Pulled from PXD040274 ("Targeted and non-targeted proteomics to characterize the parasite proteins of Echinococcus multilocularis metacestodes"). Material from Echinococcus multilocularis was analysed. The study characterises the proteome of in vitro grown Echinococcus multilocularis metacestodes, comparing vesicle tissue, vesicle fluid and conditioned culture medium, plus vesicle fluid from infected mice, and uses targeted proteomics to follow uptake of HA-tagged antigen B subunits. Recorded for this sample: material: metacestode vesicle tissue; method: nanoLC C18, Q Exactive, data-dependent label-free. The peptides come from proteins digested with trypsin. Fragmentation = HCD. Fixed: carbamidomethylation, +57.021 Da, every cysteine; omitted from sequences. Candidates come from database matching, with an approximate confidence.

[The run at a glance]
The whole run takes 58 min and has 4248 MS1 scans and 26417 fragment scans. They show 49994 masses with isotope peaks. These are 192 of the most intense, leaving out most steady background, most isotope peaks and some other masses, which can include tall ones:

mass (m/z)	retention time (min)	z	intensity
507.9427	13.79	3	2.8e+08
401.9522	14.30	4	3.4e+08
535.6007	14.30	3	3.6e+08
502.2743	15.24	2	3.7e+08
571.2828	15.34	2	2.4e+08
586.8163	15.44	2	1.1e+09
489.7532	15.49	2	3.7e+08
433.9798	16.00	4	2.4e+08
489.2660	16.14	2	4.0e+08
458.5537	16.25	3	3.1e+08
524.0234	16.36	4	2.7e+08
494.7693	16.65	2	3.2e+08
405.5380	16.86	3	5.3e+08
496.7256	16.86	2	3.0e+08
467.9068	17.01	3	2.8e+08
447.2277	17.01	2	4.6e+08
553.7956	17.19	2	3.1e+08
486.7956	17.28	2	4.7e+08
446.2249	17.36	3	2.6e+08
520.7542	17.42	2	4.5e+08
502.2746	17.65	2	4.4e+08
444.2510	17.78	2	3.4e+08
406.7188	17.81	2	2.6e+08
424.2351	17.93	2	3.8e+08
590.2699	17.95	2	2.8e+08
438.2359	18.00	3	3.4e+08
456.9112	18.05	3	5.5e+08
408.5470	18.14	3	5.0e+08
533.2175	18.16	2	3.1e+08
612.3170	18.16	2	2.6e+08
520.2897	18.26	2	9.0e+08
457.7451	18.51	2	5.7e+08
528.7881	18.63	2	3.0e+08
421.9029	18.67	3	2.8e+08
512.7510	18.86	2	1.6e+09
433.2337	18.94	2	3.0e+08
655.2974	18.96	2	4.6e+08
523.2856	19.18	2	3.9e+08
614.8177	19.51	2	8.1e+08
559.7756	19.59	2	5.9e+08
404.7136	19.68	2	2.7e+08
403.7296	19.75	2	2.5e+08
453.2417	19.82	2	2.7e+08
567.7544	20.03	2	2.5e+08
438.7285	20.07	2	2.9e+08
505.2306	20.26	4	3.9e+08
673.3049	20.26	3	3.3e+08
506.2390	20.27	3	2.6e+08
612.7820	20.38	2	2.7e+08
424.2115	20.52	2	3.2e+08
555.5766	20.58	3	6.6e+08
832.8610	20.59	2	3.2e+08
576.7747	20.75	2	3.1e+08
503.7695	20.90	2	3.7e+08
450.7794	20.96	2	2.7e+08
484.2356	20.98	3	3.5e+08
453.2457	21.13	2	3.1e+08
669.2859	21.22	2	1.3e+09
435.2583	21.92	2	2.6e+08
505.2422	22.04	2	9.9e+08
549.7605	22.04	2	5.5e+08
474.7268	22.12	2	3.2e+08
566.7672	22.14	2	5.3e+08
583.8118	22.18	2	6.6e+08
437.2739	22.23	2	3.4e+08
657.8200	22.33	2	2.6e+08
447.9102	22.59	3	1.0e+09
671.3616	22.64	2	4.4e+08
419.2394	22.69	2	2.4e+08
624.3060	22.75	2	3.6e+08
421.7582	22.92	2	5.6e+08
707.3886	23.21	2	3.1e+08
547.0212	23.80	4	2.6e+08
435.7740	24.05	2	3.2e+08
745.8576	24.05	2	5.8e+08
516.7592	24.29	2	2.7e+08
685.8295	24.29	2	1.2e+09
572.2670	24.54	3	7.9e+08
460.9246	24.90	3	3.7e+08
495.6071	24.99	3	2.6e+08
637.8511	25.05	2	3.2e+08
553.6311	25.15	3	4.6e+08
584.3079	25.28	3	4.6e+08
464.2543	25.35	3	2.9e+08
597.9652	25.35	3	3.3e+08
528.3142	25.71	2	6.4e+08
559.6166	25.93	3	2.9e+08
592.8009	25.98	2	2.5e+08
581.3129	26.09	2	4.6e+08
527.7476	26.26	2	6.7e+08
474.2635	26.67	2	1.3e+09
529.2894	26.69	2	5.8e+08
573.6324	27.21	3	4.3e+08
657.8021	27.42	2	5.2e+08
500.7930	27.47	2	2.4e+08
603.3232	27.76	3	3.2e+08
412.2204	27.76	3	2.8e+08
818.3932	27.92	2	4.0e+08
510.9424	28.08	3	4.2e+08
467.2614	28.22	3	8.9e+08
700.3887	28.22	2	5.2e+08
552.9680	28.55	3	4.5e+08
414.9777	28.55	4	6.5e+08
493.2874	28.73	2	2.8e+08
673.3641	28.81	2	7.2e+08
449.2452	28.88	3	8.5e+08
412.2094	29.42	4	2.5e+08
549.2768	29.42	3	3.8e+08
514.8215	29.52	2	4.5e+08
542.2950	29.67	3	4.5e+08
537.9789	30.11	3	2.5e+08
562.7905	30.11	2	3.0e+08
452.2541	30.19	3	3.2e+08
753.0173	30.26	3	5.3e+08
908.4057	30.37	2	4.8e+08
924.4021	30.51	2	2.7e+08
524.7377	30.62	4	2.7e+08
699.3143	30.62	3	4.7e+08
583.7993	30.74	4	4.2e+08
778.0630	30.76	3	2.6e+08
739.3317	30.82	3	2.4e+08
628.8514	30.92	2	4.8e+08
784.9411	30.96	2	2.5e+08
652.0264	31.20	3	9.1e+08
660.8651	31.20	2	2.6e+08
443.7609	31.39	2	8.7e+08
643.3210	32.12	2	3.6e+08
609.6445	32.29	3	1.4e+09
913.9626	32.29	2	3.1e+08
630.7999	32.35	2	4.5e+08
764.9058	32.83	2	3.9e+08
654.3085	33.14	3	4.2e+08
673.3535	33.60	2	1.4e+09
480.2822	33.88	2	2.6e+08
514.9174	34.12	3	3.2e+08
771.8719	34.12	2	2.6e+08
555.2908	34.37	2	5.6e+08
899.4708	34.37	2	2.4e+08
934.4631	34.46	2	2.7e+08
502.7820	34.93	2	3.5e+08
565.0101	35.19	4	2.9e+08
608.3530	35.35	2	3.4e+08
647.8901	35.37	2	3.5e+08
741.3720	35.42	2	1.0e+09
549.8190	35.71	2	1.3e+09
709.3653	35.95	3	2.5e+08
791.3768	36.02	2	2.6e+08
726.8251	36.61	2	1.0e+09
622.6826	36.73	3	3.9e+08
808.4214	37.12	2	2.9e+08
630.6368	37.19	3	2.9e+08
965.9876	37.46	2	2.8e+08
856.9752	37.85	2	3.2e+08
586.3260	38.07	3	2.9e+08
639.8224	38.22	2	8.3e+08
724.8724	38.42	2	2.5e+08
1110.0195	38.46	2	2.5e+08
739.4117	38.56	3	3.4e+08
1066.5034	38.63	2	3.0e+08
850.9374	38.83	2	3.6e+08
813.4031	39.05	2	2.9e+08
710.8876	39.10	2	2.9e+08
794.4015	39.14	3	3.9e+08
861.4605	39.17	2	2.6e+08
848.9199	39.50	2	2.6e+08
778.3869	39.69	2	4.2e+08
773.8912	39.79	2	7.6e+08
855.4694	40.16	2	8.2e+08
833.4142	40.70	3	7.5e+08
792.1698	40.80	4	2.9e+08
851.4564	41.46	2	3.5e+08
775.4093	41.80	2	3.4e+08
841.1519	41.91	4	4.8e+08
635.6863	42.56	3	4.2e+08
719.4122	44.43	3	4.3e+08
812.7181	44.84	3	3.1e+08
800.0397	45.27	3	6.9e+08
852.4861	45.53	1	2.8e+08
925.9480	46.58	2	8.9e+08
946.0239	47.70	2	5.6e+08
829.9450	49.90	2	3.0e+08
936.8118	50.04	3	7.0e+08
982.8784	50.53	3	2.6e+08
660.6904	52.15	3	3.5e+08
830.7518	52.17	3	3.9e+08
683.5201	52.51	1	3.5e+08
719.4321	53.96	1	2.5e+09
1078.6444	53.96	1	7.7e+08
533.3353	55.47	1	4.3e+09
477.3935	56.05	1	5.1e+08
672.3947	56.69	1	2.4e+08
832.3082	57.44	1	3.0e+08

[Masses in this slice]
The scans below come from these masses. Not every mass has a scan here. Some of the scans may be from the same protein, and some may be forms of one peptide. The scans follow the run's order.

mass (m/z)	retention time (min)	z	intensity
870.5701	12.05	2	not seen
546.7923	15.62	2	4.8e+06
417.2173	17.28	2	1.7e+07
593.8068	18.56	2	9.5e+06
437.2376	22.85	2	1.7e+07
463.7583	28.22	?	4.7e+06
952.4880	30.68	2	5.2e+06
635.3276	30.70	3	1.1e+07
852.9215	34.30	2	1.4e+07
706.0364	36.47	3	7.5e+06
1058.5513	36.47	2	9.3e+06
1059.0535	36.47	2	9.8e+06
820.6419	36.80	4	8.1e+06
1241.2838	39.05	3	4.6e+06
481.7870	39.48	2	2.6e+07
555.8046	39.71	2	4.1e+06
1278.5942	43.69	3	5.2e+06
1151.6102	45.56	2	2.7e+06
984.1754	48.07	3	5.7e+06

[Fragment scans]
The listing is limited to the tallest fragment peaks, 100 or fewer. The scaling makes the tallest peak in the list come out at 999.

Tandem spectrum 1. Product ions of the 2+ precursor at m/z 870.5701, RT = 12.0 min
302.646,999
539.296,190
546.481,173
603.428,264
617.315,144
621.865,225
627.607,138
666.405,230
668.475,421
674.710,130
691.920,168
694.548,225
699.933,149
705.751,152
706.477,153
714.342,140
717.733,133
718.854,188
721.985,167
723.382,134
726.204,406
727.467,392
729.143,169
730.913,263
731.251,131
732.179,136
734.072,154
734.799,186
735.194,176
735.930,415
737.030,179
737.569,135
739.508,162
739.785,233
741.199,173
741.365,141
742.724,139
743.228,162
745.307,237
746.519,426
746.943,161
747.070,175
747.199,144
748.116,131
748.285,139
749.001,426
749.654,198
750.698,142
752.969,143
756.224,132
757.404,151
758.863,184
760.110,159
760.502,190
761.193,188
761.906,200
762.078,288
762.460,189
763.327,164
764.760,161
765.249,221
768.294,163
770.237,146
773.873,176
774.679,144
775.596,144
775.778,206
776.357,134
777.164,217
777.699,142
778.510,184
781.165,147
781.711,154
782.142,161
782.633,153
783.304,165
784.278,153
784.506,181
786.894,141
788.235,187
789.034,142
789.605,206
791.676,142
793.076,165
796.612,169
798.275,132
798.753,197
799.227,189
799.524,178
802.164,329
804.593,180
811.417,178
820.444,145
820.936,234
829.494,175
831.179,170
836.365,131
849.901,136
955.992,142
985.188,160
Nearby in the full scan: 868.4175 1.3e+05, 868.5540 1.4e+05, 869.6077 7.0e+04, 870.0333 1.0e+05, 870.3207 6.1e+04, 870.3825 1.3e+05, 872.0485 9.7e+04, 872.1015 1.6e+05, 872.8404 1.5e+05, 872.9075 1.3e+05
Suggested sequence: unknown

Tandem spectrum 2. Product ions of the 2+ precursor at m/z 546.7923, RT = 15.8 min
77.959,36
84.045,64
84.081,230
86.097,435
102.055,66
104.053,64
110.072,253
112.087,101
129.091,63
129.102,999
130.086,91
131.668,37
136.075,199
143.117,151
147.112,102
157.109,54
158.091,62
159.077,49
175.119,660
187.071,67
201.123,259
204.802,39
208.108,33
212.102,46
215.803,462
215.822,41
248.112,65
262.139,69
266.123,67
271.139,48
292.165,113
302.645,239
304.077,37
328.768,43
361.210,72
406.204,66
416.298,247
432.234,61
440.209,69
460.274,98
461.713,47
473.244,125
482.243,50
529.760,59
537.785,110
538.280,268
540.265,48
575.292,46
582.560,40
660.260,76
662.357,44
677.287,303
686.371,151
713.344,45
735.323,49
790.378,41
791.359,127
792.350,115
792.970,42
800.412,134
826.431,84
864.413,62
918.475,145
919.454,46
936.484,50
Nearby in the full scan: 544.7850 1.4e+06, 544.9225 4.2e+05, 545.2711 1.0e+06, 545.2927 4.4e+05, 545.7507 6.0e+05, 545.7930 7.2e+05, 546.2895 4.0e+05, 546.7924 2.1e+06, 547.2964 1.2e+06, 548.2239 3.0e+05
Suggested sequence: YKNPEVVDK with an M+1 precursor
Certainty: very likely
Explained peaks: 84.045 immonium E-H2O; 84.081 immonium K-NH3; 102.055 immonium E; 129.102 y1-H2O; 130.086 y1-NH3; 136.075 immonium Y; 147.112 y1; 262.139 y2; 292.165 b2; 361.210 y3; 406.204 b3; 460.274 y4; 686.371 y6; 800.412 y7

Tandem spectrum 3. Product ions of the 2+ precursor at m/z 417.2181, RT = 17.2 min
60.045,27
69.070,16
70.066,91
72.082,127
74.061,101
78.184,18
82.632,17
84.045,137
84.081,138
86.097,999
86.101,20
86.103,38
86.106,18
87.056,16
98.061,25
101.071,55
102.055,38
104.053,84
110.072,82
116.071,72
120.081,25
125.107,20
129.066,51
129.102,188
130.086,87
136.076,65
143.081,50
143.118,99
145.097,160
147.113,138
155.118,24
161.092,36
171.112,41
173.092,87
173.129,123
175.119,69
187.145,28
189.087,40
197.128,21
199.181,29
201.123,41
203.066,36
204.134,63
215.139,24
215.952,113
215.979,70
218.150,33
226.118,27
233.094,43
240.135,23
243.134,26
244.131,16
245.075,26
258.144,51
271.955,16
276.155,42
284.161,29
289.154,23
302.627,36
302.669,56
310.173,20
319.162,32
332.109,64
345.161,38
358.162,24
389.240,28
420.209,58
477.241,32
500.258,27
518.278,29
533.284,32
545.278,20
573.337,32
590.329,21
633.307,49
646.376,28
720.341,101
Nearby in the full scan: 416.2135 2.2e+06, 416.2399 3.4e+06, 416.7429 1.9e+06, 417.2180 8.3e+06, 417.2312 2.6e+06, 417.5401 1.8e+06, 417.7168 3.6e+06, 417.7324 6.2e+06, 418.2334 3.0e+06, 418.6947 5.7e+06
Suggested sequence: LSDELEK
Certainty: near certain
Explained peaks: 60.045 immonium S; 84.045 immonium E-H2O; 84.081 immonium K-NH3; 86.097 immonium L/I; 102.055 immonium E; 129.102 y1-H2O; 130.086 y1-NH3; 147.113 y1; 173.129 a2; 201.123 b2; 258.144 y2-H2O; 276.155 y2; 332.109 internal-SDE; 358.162 internal-DEL; 389.240 y3; 518.278 y4; 633.307 y5; 720.341 y6

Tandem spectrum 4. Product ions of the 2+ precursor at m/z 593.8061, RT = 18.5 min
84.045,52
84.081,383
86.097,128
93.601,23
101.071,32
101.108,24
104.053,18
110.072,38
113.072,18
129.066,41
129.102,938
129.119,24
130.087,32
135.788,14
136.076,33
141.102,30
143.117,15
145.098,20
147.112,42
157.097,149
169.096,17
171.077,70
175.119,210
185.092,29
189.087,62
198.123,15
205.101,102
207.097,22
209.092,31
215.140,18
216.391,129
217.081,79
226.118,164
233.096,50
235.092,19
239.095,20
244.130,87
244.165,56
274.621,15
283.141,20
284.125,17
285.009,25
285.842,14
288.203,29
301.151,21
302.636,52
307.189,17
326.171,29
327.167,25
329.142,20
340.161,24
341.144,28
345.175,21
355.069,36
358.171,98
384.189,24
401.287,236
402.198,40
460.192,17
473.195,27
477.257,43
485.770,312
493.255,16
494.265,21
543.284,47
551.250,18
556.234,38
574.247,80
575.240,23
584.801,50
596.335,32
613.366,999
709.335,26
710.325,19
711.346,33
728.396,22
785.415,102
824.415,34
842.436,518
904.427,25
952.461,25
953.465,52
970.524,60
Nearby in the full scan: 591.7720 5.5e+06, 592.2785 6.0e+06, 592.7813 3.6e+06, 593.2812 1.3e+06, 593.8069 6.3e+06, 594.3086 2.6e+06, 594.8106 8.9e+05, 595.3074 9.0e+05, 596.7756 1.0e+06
Suggested sequence: TDKGGDPDLLR
Certainty: near certain
Explained peaks: 84.081 immonium K-NH3; 86.097 immonium L/I; 101.108 immonium K; 175.119 y1; 189.087 a2; 217.081 b2; 244.130 internal-DK; 288.203 y2; 301.151 internal-DKG; 307.189 y5^2+; 326.171 internal-PDL; 327.167 b3-H2O; 345.175 b3; 358.171 internal-DKGG; 384.189 b4-H2O; 401.287 y3; 402.198 b4; 477.257 y9-NH3^2+; 485.770 y9^2+; 543.284 y10^2+; 556.234 b6-H2O; 574.247 b6; 584.801 prec-H2O^2+; 596.335 y5-NH3; 613.366 y5; 728.396 y6; 785.415 y7; 842.436 y8; 970.524 y9

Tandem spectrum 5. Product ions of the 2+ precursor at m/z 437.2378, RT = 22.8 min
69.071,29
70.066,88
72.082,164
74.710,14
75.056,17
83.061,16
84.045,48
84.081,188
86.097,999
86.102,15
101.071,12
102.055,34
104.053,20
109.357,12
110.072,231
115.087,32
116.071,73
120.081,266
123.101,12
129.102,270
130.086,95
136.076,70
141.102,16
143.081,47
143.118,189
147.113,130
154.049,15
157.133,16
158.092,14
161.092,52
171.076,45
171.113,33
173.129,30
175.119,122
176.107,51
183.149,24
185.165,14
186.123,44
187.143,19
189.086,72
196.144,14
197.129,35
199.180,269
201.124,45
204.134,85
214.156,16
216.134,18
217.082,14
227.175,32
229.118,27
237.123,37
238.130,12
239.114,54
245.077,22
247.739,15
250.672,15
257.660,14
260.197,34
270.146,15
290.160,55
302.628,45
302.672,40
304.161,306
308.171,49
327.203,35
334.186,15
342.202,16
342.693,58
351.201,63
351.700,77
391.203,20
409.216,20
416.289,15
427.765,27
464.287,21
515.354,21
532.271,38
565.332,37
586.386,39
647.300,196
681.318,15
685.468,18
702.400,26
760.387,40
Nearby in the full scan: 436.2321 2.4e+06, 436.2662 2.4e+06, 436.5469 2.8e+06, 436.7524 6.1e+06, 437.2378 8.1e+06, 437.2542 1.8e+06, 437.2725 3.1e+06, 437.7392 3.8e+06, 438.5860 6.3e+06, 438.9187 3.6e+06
Suggested sequence: IIDLDER
Certainty: near certain
Explained peaks: 84.045 immonium E-H2O; 86.097 immonium L/I; 102.055 immonium E; 158.092 y1-NH3; 175.119 y1; 199.180 a2; 227.175 b2; 304.161 y2; 342.202 b3; 532.271 y4; 647.300 y5; 760.387 y6
Another precursor seems to contribute: GIHTLFGK [z=2] - 147.113 y1; 171.113 b2; 204.134 y2; 308.171 b3; 351.201 y3; 464.287 y4; 565.332 y5

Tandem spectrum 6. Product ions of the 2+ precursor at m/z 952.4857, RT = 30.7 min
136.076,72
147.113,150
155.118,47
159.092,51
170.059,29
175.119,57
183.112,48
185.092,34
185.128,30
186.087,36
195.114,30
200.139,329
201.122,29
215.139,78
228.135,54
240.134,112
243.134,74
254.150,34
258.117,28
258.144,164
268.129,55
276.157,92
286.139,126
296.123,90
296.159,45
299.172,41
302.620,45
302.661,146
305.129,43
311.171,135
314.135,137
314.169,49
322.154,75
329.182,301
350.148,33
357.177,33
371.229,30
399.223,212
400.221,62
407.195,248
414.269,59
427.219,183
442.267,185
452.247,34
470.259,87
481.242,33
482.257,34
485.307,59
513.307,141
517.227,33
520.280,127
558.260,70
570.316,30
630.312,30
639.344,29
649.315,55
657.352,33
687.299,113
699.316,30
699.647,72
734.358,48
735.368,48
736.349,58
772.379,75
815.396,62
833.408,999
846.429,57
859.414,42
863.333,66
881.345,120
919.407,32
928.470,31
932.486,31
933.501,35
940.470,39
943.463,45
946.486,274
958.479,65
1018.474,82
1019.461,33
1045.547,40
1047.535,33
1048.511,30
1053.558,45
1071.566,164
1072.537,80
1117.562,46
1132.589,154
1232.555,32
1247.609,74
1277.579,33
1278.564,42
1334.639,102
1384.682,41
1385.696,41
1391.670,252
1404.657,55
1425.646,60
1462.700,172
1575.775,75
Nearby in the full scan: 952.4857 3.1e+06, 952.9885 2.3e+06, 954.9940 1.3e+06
Suggested sequence: AKELAGSDSVLPSEIMEK
Certainty: near certain
Explained peaks: 147.113 y1; 183.112 b2-NH3; 185.092 internal-PS; 185.128 internal-LA; 200.139 b2; 215.139 internal-EL-CO; 243.134 internal-EL; 258.144 y2-H2O; 276.157 y2; 296.123 internal-PSE-H2O; 296.159 internal-ELA-H2O; 311.171 b3-H2O; 314.135 internal-PSE; 314.169 internal-ELA; 329.182 b3; 371.229 internal-KEL; 407.195 y3; 414.269 a4; 427.219 internal-LPSE; 442.267 b4; 485.307 a5; 513.307 b5; 520.280 y4; 558.260 internal-PSEIM; 570.316 b6; 639.344 b7-H2O; 649.315 y5; 657.352 b7; 687.299 internal-PSEIME; 736.349 y6; 772.379 b8; 815.396 y7-H2O; 833.408 y7; 859.414 b9; 928.470 y8-H2O; 940.470 b10-H2O; 946.486 y8; 958.479 b10; 1045.547 y9; 1053.558 b11-H2O; 1071.566 b11; 1132.589 y10; 1247.609 y11; 1334.639 y12; 1384.682 b14; 1385.696 b14 isotope; 1391.670 y13; 1462.700 y14; 1575.775 y15

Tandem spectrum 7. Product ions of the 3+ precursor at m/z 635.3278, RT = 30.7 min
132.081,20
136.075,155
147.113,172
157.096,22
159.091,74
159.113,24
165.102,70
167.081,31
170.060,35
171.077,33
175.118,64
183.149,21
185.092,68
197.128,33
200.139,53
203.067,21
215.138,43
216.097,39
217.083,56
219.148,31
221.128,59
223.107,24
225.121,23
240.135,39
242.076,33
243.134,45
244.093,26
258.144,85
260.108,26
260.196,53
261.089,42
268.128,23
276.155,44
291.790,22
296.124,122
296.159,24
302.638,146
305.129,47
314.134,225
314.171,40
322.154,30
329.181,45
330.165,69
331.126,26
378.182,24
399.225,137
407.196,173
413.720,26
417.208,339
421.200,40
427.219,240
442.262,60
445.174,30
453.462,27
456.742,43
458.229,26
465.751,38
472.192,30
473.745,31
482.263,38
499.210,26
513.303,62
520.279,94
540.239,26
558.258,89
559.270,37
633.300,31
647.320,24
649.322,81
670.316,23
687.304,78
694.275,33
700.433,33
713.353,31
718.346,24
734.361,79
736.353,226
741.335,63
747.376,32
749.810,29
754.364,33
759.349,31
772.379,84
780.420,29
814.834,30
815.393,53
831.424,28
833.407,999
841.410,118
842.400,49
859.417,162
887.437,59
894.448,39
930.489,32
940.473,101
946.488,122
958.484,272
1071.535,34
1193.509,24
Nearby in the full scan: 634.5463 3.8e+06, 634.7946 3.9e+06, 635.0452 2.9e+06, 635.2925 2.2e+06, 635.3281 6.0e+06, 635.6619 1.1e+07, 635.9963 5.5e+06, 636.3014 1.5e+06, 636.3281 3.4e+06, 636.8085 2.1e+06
Same neutral mass as scan 6, in a different charge state and at about the same time. Recurring here: scan 6's y1, y2, y3, y4, y5, y6, y7 and y8.
Suggested sequence: AKELAGSDSVLPSEIMEK
Certainty: near certain
Explained peaks: 147.113 y1; 157.096 internal-PS-CO; 167.081 internal-PS-H2O; 185.092 internal-PS; 200.139 b2; 203.067 internal-SD; 215.138 internal-EL-CO; 216.097 internal-AGS; 217.083 internal-SE; 225.121 internal-EL-H2O; 243.134 internal-EL; 258.144 y2-H2O; 261.089 internal-ME; 276.155 y2; 296.124 internal-PSE-H2O; 296.159 internal-ELA-H2O; 314.134 internal-PSE; 314.171 internal-ELA; 329.181 b3; 330.165 internal-SEI; 331.126 internal-AGSD; 378.182 b8-NH3^2+; 407.196 y3; 417.208 y7^2+; 427.219 internal-LPSE; 442.262 b4; 473.745 y8^2+; 513.303 b5; 520.279 y4; 558.258 internal-PSEIM; 649.322 y5; 687.304 internal-PSEIME; 718.346 y6-H2O; 736.353 y6; 754.364 b8-H2O; 772.379 b8; 815.393 y7-H2O; 831.424 a9; 833.407 y7; 841.410 b9-H2O; 859.417 b9; 930.489 a10; 940.473 b10-H2O; 946.488 y8; 958.484 b10

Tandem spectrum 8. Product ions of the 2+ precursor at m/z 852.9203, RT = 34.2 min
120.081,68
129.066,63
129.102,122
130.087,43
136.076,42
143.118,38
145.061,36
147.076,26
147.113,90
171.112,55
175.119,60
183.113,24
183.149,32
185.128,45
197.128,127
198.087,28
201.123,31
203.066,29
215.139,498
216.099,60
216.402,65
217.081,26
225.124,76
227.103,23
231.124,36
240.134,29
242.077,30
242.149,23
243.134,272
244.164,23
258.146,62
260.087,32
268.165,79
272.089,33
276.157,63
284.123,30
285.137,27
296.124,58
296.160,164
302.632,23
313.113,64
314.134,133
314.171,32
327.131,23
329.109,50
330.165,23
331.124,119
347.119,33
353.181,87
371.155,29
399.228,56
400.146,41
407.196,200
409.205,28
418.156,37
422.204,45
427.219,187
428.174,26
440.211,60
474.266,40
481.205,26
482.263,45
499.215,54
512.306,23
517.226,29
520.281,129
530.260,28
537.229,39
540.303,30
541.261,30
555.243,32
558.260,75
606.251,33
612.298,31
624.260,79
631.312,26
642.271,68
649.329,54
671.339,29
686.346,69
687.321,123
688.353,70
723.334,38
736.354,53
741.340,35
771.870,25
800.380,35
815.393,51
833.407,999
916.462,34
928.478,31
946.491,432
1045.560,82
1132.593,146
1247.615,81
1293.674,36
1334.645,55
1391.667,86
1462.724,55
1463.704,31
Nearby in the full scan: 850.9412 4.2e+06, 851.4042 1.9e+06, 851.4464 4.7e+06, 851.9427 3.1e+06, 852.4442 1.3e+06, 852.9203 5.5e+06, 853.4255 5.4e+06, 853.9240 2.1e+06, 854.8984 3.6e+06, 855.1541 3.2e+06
Relative to scan 6, the neutral mass is about 199.13 Da lighter. Shared peaks include that scan's y6, y7, y8, y9, y10, y11, y12 and y13. Shifted by that mass: that scan's b4 to 243.134 (b2 here), b5 to 314.171 (b3 here).
Suggested sequence: ELAGSDSVLPSEIMEK
Certainty: near certain
Explained peaks: 129.066 internal-AG; 129.102 y1-H2O; 130.087 y1-NH3; 145.061 internal-GS; 147.113 y1; 185.128 internal-LA; 198.087 internal-AGS-H2O; 203.066 internal-SD; 215.139 a2; 216.099 internal-AGS; 217.081 internal-SE; 225.124 b2-H2O; 242.077 internal-GSD-H2O; 242.149 internal-LAG; 243.134 b2; 258.146 y2-H2O; 260.087 internal-GSD; 276.157 y2; 296.124 internal-PSE-H2O; 296.160 b3-H2O; 314.134 internal-PSE; 314.171 b3; 330.165 internal-SEI; 331.124 internal-AGSD; 347.119 internal-GSDS; 353.181 b4-H2O; 407.196 y3; 427.219 internal-LPSE; 440.211 b5-H2O; 520.281 y4; 555.243 b6-H2O; 558.260 internal-PSEIM; 631.312 y5-H2O; 642.271 b7-H2O; 649.329 y5; 736.354 y6; 741.340 b8-H2O; 815.393 y7-H2O; 833.407 y7; 928.478 y8-H2O; 946.491 y8; 1045.560 y9; 1132.593 y10; 1247.615 y11; 1334.645 y12; 1391.667 y13

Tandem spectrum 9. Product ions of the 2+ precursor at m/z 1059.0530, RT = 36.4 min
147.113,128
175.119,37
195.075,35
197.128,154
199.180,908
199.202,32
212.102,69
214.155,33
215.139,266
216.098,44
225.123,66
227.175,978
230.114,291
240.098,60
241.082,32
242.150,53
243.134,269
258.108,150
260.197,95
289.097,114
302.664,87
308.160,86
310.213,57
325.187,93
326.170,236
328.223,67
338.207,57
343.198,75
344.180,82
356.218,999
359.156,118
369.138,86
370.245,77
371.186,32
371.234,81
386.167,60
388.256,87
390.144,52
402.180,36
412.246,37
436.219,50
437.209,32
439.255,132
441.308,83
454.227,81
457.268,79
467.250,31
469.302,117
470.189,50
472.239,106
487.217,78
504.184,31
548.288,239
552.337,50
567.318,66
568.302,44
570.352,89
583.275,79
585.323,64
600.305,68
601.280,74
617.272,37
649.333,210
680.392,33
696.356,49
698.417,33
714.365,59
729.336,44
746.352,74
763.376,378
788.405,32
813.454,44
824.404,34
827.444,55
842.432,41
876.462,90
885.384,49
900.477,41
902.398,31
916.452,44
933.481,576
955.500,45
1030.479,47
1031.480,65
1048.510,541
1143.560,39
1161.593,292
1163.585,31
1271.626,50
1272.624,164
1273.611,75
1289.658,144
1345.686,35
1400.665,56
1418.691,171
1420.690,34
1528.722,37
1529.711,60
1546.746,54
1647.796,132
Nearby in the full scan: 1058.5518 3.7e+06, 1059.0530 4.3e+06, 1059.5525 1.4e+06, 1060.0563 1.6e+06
Suggested sequence: LIEITQEQIDGLNTCQIK with an M+1 precursor
Certainty: near certain
Explained peaks: 147.113 y1; 197.128 internal-IT-H2O; 199.180 a2; 212.102 internal-TQ-H2O; 214.155 internal-QI-CO; 215.139 internal-IT; 216.098 internal-NT; 225.123 internal-IE-H2O; 227.175 b2; 230.114 internal-TQ; 240.098 internal-QE-H2O; 242.150 internal-QI; 243.134 internal-IE; 258.108 internal-QE; 260.197 y2; 289.097 internal-CQ; 325.187 internal-ITQ-H2O; 326.170 internal-EIT-H2O; 328.223 a3; 338.207 b3-H2O; 343.198 internal-ITQ; 344.180 internal-EIT; 356.218 b3; 359.156 internal-TQE; 370.245 y3-H2O; 371.234 y3-NH3; 386.167 internal-QEQ; 388.256 y3; 390.144 internal-TCQ; 402.180 internal-CQI; 441.308 a4; 457.268 internal-IEIT; 469.302 b4; 472.239 internal-EITQ; 487.217 internal-TQEQ; 504.184 internal-NTCQ; 548.288 y4; 552.337 b5-H2O; 570.352 b5; 649.333 y5; 680.392 b6-H2O; 698.417 b6; 746.352 y6-NH3; 763.376 y6; 824.404 y14^2+; 827.444 b7; 876.462 y7; 916.452 y8-NH3; 933.481 y8; 955.500 b8; 1031.480 y9-NH3; 1048.510 y9; 1161.593 y10; 1272.624 y11-NH3; 1289.658 y11; 1418.691 y12; 1529.711 y13-NH3; 1546.746 y13; 1647.796 y14

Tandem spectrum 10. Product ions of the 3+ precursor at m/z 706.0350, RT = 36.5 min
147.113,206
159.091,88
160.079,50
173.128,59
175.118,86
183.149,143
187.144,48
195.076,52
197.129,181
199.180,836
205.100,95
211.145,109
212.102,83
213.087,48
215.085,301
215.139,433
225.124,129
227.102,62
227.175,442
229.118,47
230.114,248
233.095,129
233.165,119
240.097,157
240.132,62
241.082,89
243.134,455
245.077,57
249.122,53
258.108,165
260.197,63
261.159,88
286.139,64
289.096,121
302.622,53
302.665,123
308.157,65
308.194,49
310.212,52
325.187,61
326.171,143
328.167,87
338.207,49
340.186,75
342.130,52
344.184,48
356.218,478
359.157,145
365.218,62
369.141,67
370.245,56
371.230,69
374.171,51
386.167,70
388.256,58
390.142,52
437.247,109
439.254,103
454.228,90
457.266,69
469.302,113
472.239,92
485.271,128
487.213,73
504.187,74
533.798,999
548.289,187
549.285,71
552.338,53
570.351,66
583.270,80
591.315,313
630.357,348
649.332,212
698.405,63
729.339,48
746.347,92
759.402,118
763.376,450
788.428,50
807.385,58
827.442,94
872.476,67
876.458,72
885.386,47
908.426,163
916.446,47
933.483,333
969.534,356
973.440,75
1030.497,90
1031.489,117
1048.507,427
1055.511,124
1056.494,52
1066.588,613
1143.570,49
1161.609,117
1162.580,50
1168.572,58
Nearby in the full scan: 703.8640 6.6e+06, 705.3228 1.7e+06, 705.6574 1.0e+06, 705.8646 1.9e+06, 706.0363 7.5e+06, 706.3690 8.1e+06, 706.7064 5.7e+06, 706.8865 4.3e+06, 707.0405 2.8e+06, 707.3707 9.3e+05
Suggested sequence: LIEITQEQIDGLNTCQIK
Certainty: near certain
Explained peaks: 147.113 y1; 199.180 a2; 227.175 b2; 260.197 y2; 286.139 internal-IDG; 326.171 internal-EIT-H2O; 338.207 b3-H2O; 344.184 internal-EIT; 356.218 b3; 359.157 internal-TQE; 370.245 y3-H2O; 371.230 y3-NH3; 386.167 internal-QEQ; 388.256 y3; 390.142 internal-TCQ; 457.266 internal-IEIT; 469.302 b4; 472.239 internal-EITQ; 487.213 internal-TQEQ; 504.187 internal-NTCQ; 548.289 y4; 552.338 b5-H2O; 570.351 b5; 649.332 y5; 698.405 b6; 746.347 y6-NH3; 763.376 y6; 827.442 b7; 876.458 y7; 916.446 y8-NH3; 933.483 y8; 1030.497 y9-H2O; 1031.489 y9-NH3; 1048.507 y9; 1143.570 y10-H2O
Another precursor seems to contribute: MTIPPLEPTSLGR [z=2] - 175.118 y1; 233.095 b2; 630.357 y6; 759.402 y7; 969.534 y9; 1066.588 y10

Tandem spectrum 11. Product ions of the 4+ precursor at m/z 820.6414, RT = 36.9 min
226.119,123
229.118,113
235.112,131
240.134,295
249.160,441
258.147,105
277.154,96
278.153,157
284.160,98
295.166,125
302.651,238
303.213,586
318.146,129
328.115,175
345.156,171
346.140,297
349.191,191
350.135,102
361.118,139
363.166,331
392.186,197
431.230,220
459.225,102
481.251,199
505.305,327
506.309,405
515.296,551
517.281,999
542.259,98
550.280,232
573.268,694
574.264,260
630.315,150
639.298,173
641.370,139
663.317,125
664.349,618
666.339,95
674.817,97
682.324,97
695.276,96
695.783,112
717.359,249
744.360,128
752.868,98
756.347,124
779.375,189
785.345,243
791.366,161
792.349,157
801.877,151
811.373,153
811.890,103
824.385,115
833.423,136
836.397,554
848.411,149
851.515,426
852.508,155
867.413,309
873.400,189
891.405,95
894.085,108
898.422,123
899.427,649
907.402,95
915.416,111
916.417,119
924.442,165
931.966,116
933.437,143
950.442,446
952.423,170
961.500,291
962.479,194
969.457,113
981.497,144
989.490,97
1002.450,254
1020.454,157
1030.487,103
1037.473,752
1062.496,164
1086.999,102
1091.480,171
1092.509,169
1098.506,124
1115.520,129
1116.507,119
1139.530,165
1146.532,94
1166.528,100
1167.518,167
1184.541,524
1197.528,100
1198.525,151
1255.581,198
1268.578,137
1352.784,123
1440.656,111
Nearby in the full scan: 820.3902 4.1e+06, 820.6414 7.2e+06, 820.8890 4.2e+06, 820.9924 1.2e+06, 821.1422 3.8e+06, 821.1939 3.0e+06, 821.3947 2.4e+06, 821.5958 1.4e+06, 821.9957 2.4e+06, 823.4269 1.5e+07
Suggested sequence: no confident match

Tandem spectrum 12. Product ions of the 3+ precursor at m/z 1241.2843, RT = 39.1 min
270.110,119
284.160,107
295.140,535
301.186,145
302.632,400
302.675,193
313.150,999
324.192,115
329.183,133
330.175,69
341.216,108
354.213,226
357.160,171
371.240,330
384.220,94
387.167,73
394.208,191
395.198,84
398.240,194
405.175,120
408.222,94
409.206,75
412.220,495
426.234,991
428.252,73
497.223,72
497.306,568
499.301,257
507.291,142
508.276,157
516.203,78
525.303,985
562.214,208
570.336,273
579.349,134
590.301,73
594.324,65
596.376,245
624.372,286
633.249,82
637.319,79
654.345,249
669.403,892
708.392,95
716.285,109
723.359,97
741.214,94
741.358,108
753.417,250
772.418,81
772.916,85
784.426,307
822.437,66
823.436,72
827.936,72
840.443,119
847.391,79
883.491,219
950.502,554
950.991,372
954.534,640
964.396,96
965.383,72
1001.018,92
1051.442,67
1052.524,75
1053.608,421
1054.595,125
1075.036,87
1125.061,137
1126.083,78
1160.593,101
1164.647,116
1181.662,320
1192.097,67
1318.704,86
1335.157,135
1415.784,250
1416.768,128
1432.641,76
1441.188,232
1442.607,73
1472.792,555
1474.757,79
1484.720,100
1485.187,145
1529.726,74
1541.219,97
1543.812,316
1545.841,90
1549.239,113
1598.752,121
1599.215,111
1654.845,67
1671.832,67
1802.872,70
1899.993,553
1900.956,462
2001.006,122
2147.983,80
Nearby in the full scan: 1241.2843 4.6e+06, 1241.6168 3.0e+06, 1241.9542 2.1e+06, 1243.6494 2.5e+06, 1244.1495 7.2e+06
Suggested sequence: unidentified

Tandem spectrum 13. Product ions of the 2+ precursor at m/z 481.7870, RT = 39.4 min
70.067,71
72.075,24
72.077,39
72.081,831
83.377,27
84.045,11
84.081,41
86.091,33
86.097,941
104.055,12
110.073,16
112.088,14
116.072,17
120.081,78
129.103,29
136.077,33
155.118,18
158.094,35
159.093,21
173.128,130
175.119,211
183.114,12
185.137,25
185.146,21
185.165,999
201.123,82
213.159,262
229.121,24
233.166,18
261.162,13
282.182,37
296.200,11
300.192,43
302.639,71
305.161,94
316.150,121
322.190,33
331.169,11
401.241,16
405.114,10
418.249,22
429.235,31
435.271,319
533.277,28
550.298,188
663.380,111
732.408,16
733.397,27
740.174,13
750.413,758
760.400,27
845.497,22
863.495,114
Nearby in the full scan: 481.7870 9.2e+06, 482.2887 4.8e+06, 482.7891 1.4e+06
Suggested sequence: VLSLDLFR
Certainty: near certain
Explained peaks: 72.081 immonium V; 86.097 immonium L/I; 112.088 immonium R-NH3; 120.081 immonium F; 158.094 y1-NH3; 173.128 internal-LS-CO; 175.119 y1; 183.114 internal-LS-H2O; 185.165 a2; 201.123 internal-LS; 213.159 b2; 233.166 internal-LF-CO; 261.162 internal-LF; 282.182 b3-H2O; 300.192 b3; 305.161 y2-NH3; 316.150 internal-SLD; 322.190 y2; 418.249 y3-NH3; 429.235 internal-LSLD; 435.271 y3; 550.298 y4; 663.380 y5; 732.408 y6-H2O; 750.413 y6; 863.495 y7

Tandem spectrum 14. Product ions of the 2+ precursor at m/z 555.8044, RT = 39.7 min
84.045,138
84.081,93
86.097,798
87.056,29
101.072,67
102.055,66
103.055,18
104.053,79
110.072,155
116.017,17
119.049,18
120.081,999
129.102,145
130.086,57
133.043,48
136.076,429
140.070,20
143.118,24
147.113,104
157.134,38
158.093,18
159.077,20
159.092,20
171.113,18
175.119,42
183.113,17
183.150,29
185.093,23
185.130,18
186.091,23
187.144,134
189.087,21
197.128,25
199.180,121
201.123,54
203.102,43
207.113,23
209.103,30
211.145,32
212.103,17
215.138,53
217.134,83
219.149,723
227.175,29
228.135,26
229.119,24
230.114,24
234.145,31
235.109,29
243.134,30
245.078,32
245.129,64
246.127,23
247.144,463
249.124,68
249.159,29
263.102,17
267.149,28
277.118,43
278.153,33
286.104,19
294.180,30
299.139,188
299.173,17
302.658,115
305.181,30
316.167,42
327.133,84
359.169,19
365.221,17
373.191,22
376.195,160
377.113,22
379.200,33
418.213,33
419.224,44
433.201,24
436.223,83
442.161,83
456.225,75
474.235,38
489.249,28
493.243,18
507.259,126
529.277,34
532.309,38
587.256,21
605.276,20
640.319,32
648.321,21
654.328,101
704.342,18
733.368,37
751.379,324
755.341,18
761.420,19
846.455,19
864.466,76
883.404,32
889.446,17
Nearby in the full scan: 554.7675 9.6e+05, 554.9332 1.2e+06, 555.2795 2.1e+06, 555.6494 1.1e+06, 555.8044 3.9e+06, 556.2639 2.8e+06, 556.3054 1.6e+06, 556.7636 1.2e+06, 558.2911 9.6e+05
Suggested sequence: FVLPFAGTMK
Certainty: near certain
Explained peaks: 84.081 immonium K-NH3; 86.097 immonium L/I; 104.053 immonium M; 120.081 immonium F; 129.102 y1-H2O; 130.086 y1-NH3; 147.113 y1; 159.077 internal-GT; 183.150 internal-LP-CO; 211.145 internal-LP; 212.103 internal-AGT-H2O; 219.149 a2; 230.114 internal-AGT; 245.129 y5-H2O^2+; 247.144 b2; 278.153 y2; 316.167 internal-PFA; 376.195 y7^2+; 379.200 y3; 418.213 y4-H2O; 436.223 y4; 474.235 internal-PFAGT; 489.249 y5-H2O; 507.259 y5; 605.276 internal-PFAGTM; 654.328 y6; 733.368 y7-H2O; 751.379 y7; 846.455 y8-H2O; 864.466 y8

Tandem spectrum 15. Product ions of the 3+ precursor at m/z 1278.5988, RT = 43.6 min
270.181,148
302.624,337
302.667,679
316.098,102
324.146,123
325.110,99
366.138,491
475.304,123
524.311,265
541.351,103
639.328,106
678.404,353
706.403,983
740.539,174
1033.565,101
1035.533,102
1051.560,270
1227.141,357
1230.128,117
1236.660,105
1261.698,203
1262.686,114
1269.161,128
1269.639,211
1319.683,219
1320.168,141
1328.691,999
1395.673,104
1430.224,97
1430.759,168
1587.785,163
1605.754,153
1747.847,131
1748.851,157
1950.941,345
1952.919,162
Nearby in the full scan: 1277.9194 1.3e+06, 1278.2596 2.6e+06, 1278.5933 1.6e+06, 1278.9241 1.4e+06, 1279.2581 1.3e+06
Suggested sequence: no confident match

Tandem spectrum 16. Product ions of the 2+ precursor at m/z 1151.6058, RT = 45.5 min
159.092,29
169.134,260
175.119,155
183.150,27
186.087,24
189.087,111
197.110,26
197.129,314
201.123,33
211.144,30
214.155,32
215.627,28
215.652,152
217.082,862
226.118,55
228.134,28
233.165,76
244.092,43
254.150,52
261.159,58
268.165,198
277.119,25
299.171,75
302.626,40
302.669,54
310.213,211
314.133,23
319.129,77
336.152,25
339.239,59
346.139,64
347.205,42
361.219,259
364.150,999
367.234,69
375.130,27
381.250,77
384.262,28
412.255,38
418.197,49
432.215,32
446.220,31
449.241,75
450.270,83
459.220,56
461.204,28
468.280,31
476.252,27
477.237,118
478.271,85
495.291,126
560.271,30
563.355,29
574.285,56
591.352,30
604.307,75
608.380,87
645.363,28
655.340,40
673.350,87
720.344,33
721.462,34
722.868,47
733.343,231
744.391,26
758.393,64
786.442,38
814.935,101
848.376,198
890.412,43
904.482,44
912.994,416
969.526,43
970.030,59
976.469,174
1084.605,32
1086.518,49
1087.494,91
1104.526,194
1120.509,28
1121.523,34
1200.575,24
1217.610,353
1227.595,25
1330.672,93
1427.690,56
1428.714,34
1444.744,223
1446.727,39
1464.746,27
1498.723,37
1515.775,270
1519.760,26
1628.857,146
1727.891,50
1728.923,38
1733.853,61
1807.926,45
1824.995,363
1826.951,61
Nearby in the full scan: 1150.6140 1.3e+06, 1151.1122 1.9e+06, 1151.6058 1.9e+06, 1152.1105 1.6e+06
Suggested sequence: no confident match

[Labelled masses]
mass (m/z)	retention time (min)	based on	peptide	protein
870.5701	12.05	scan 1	not assigned	-
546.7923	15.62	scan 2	YKNPEVVDK with an M+1 precursor	serine--tRNA ligase (A0A068XUU2)
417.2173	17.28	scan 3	LSDELEK	serine--tRNA ligase (A0A068XUU2)
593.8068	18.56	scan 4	TDKGGDPDLLR	serine--tRNA ligase (A0A068XUU2)
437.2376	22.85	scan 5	IIDLDER	serine--tRNA ligase (A0A068XUU2)
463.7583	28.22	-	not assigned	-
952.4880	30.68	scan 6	AKELAGSDSVLPSEIMEK	serine--tRNA ligase (A0A068XUU2)
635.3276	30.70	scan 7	AKELAGSDSVLPSEIMEK	serine--tRNA ligase (A0A068XUU2)
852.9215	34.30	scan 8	ELAGSDSVLPSEIMEK	serine--tRNA ligase (A0A068XUU2)
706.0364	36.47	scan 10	LIEITQEQIDGLNTCQIK	serine--tRNA ligase (A0A068XUU2)
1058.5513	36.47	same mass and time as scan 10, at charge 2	LIEITQEQIDGLNTCQIK	serine--tRNA ligase (A0A068XUU2)
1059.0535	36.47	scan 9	LIEITQEQIDGLNTCQIK with an M+1 precursor	serine--tRNA ligase (A0A068XUU2)
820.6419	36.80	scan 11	not assigned	-
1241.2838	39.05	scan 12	not assigned	-
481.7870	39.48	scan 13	VLSLDLFR	serine--tRNA ligase (A0A068XUU2)
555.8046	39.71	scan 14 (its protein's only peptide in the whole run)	FVLPFAGTMK	Amino acid transporter (A0A068Y010) (rests on one peptide)
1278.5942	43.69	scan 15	not assigned	-
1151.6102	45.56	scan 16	not assigned	-
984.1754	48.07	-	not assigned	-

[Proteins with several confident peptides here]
- Scans 2, 3, 4, 5, 6, 7, 8, 9, 10 and 13: 8 peptides of serine--tRNA ligase (EmuJ_001197300, A0A068XUU2). These scans cover residues 2-20, 27-42, 70-105 and 121-127 of its 569 residues.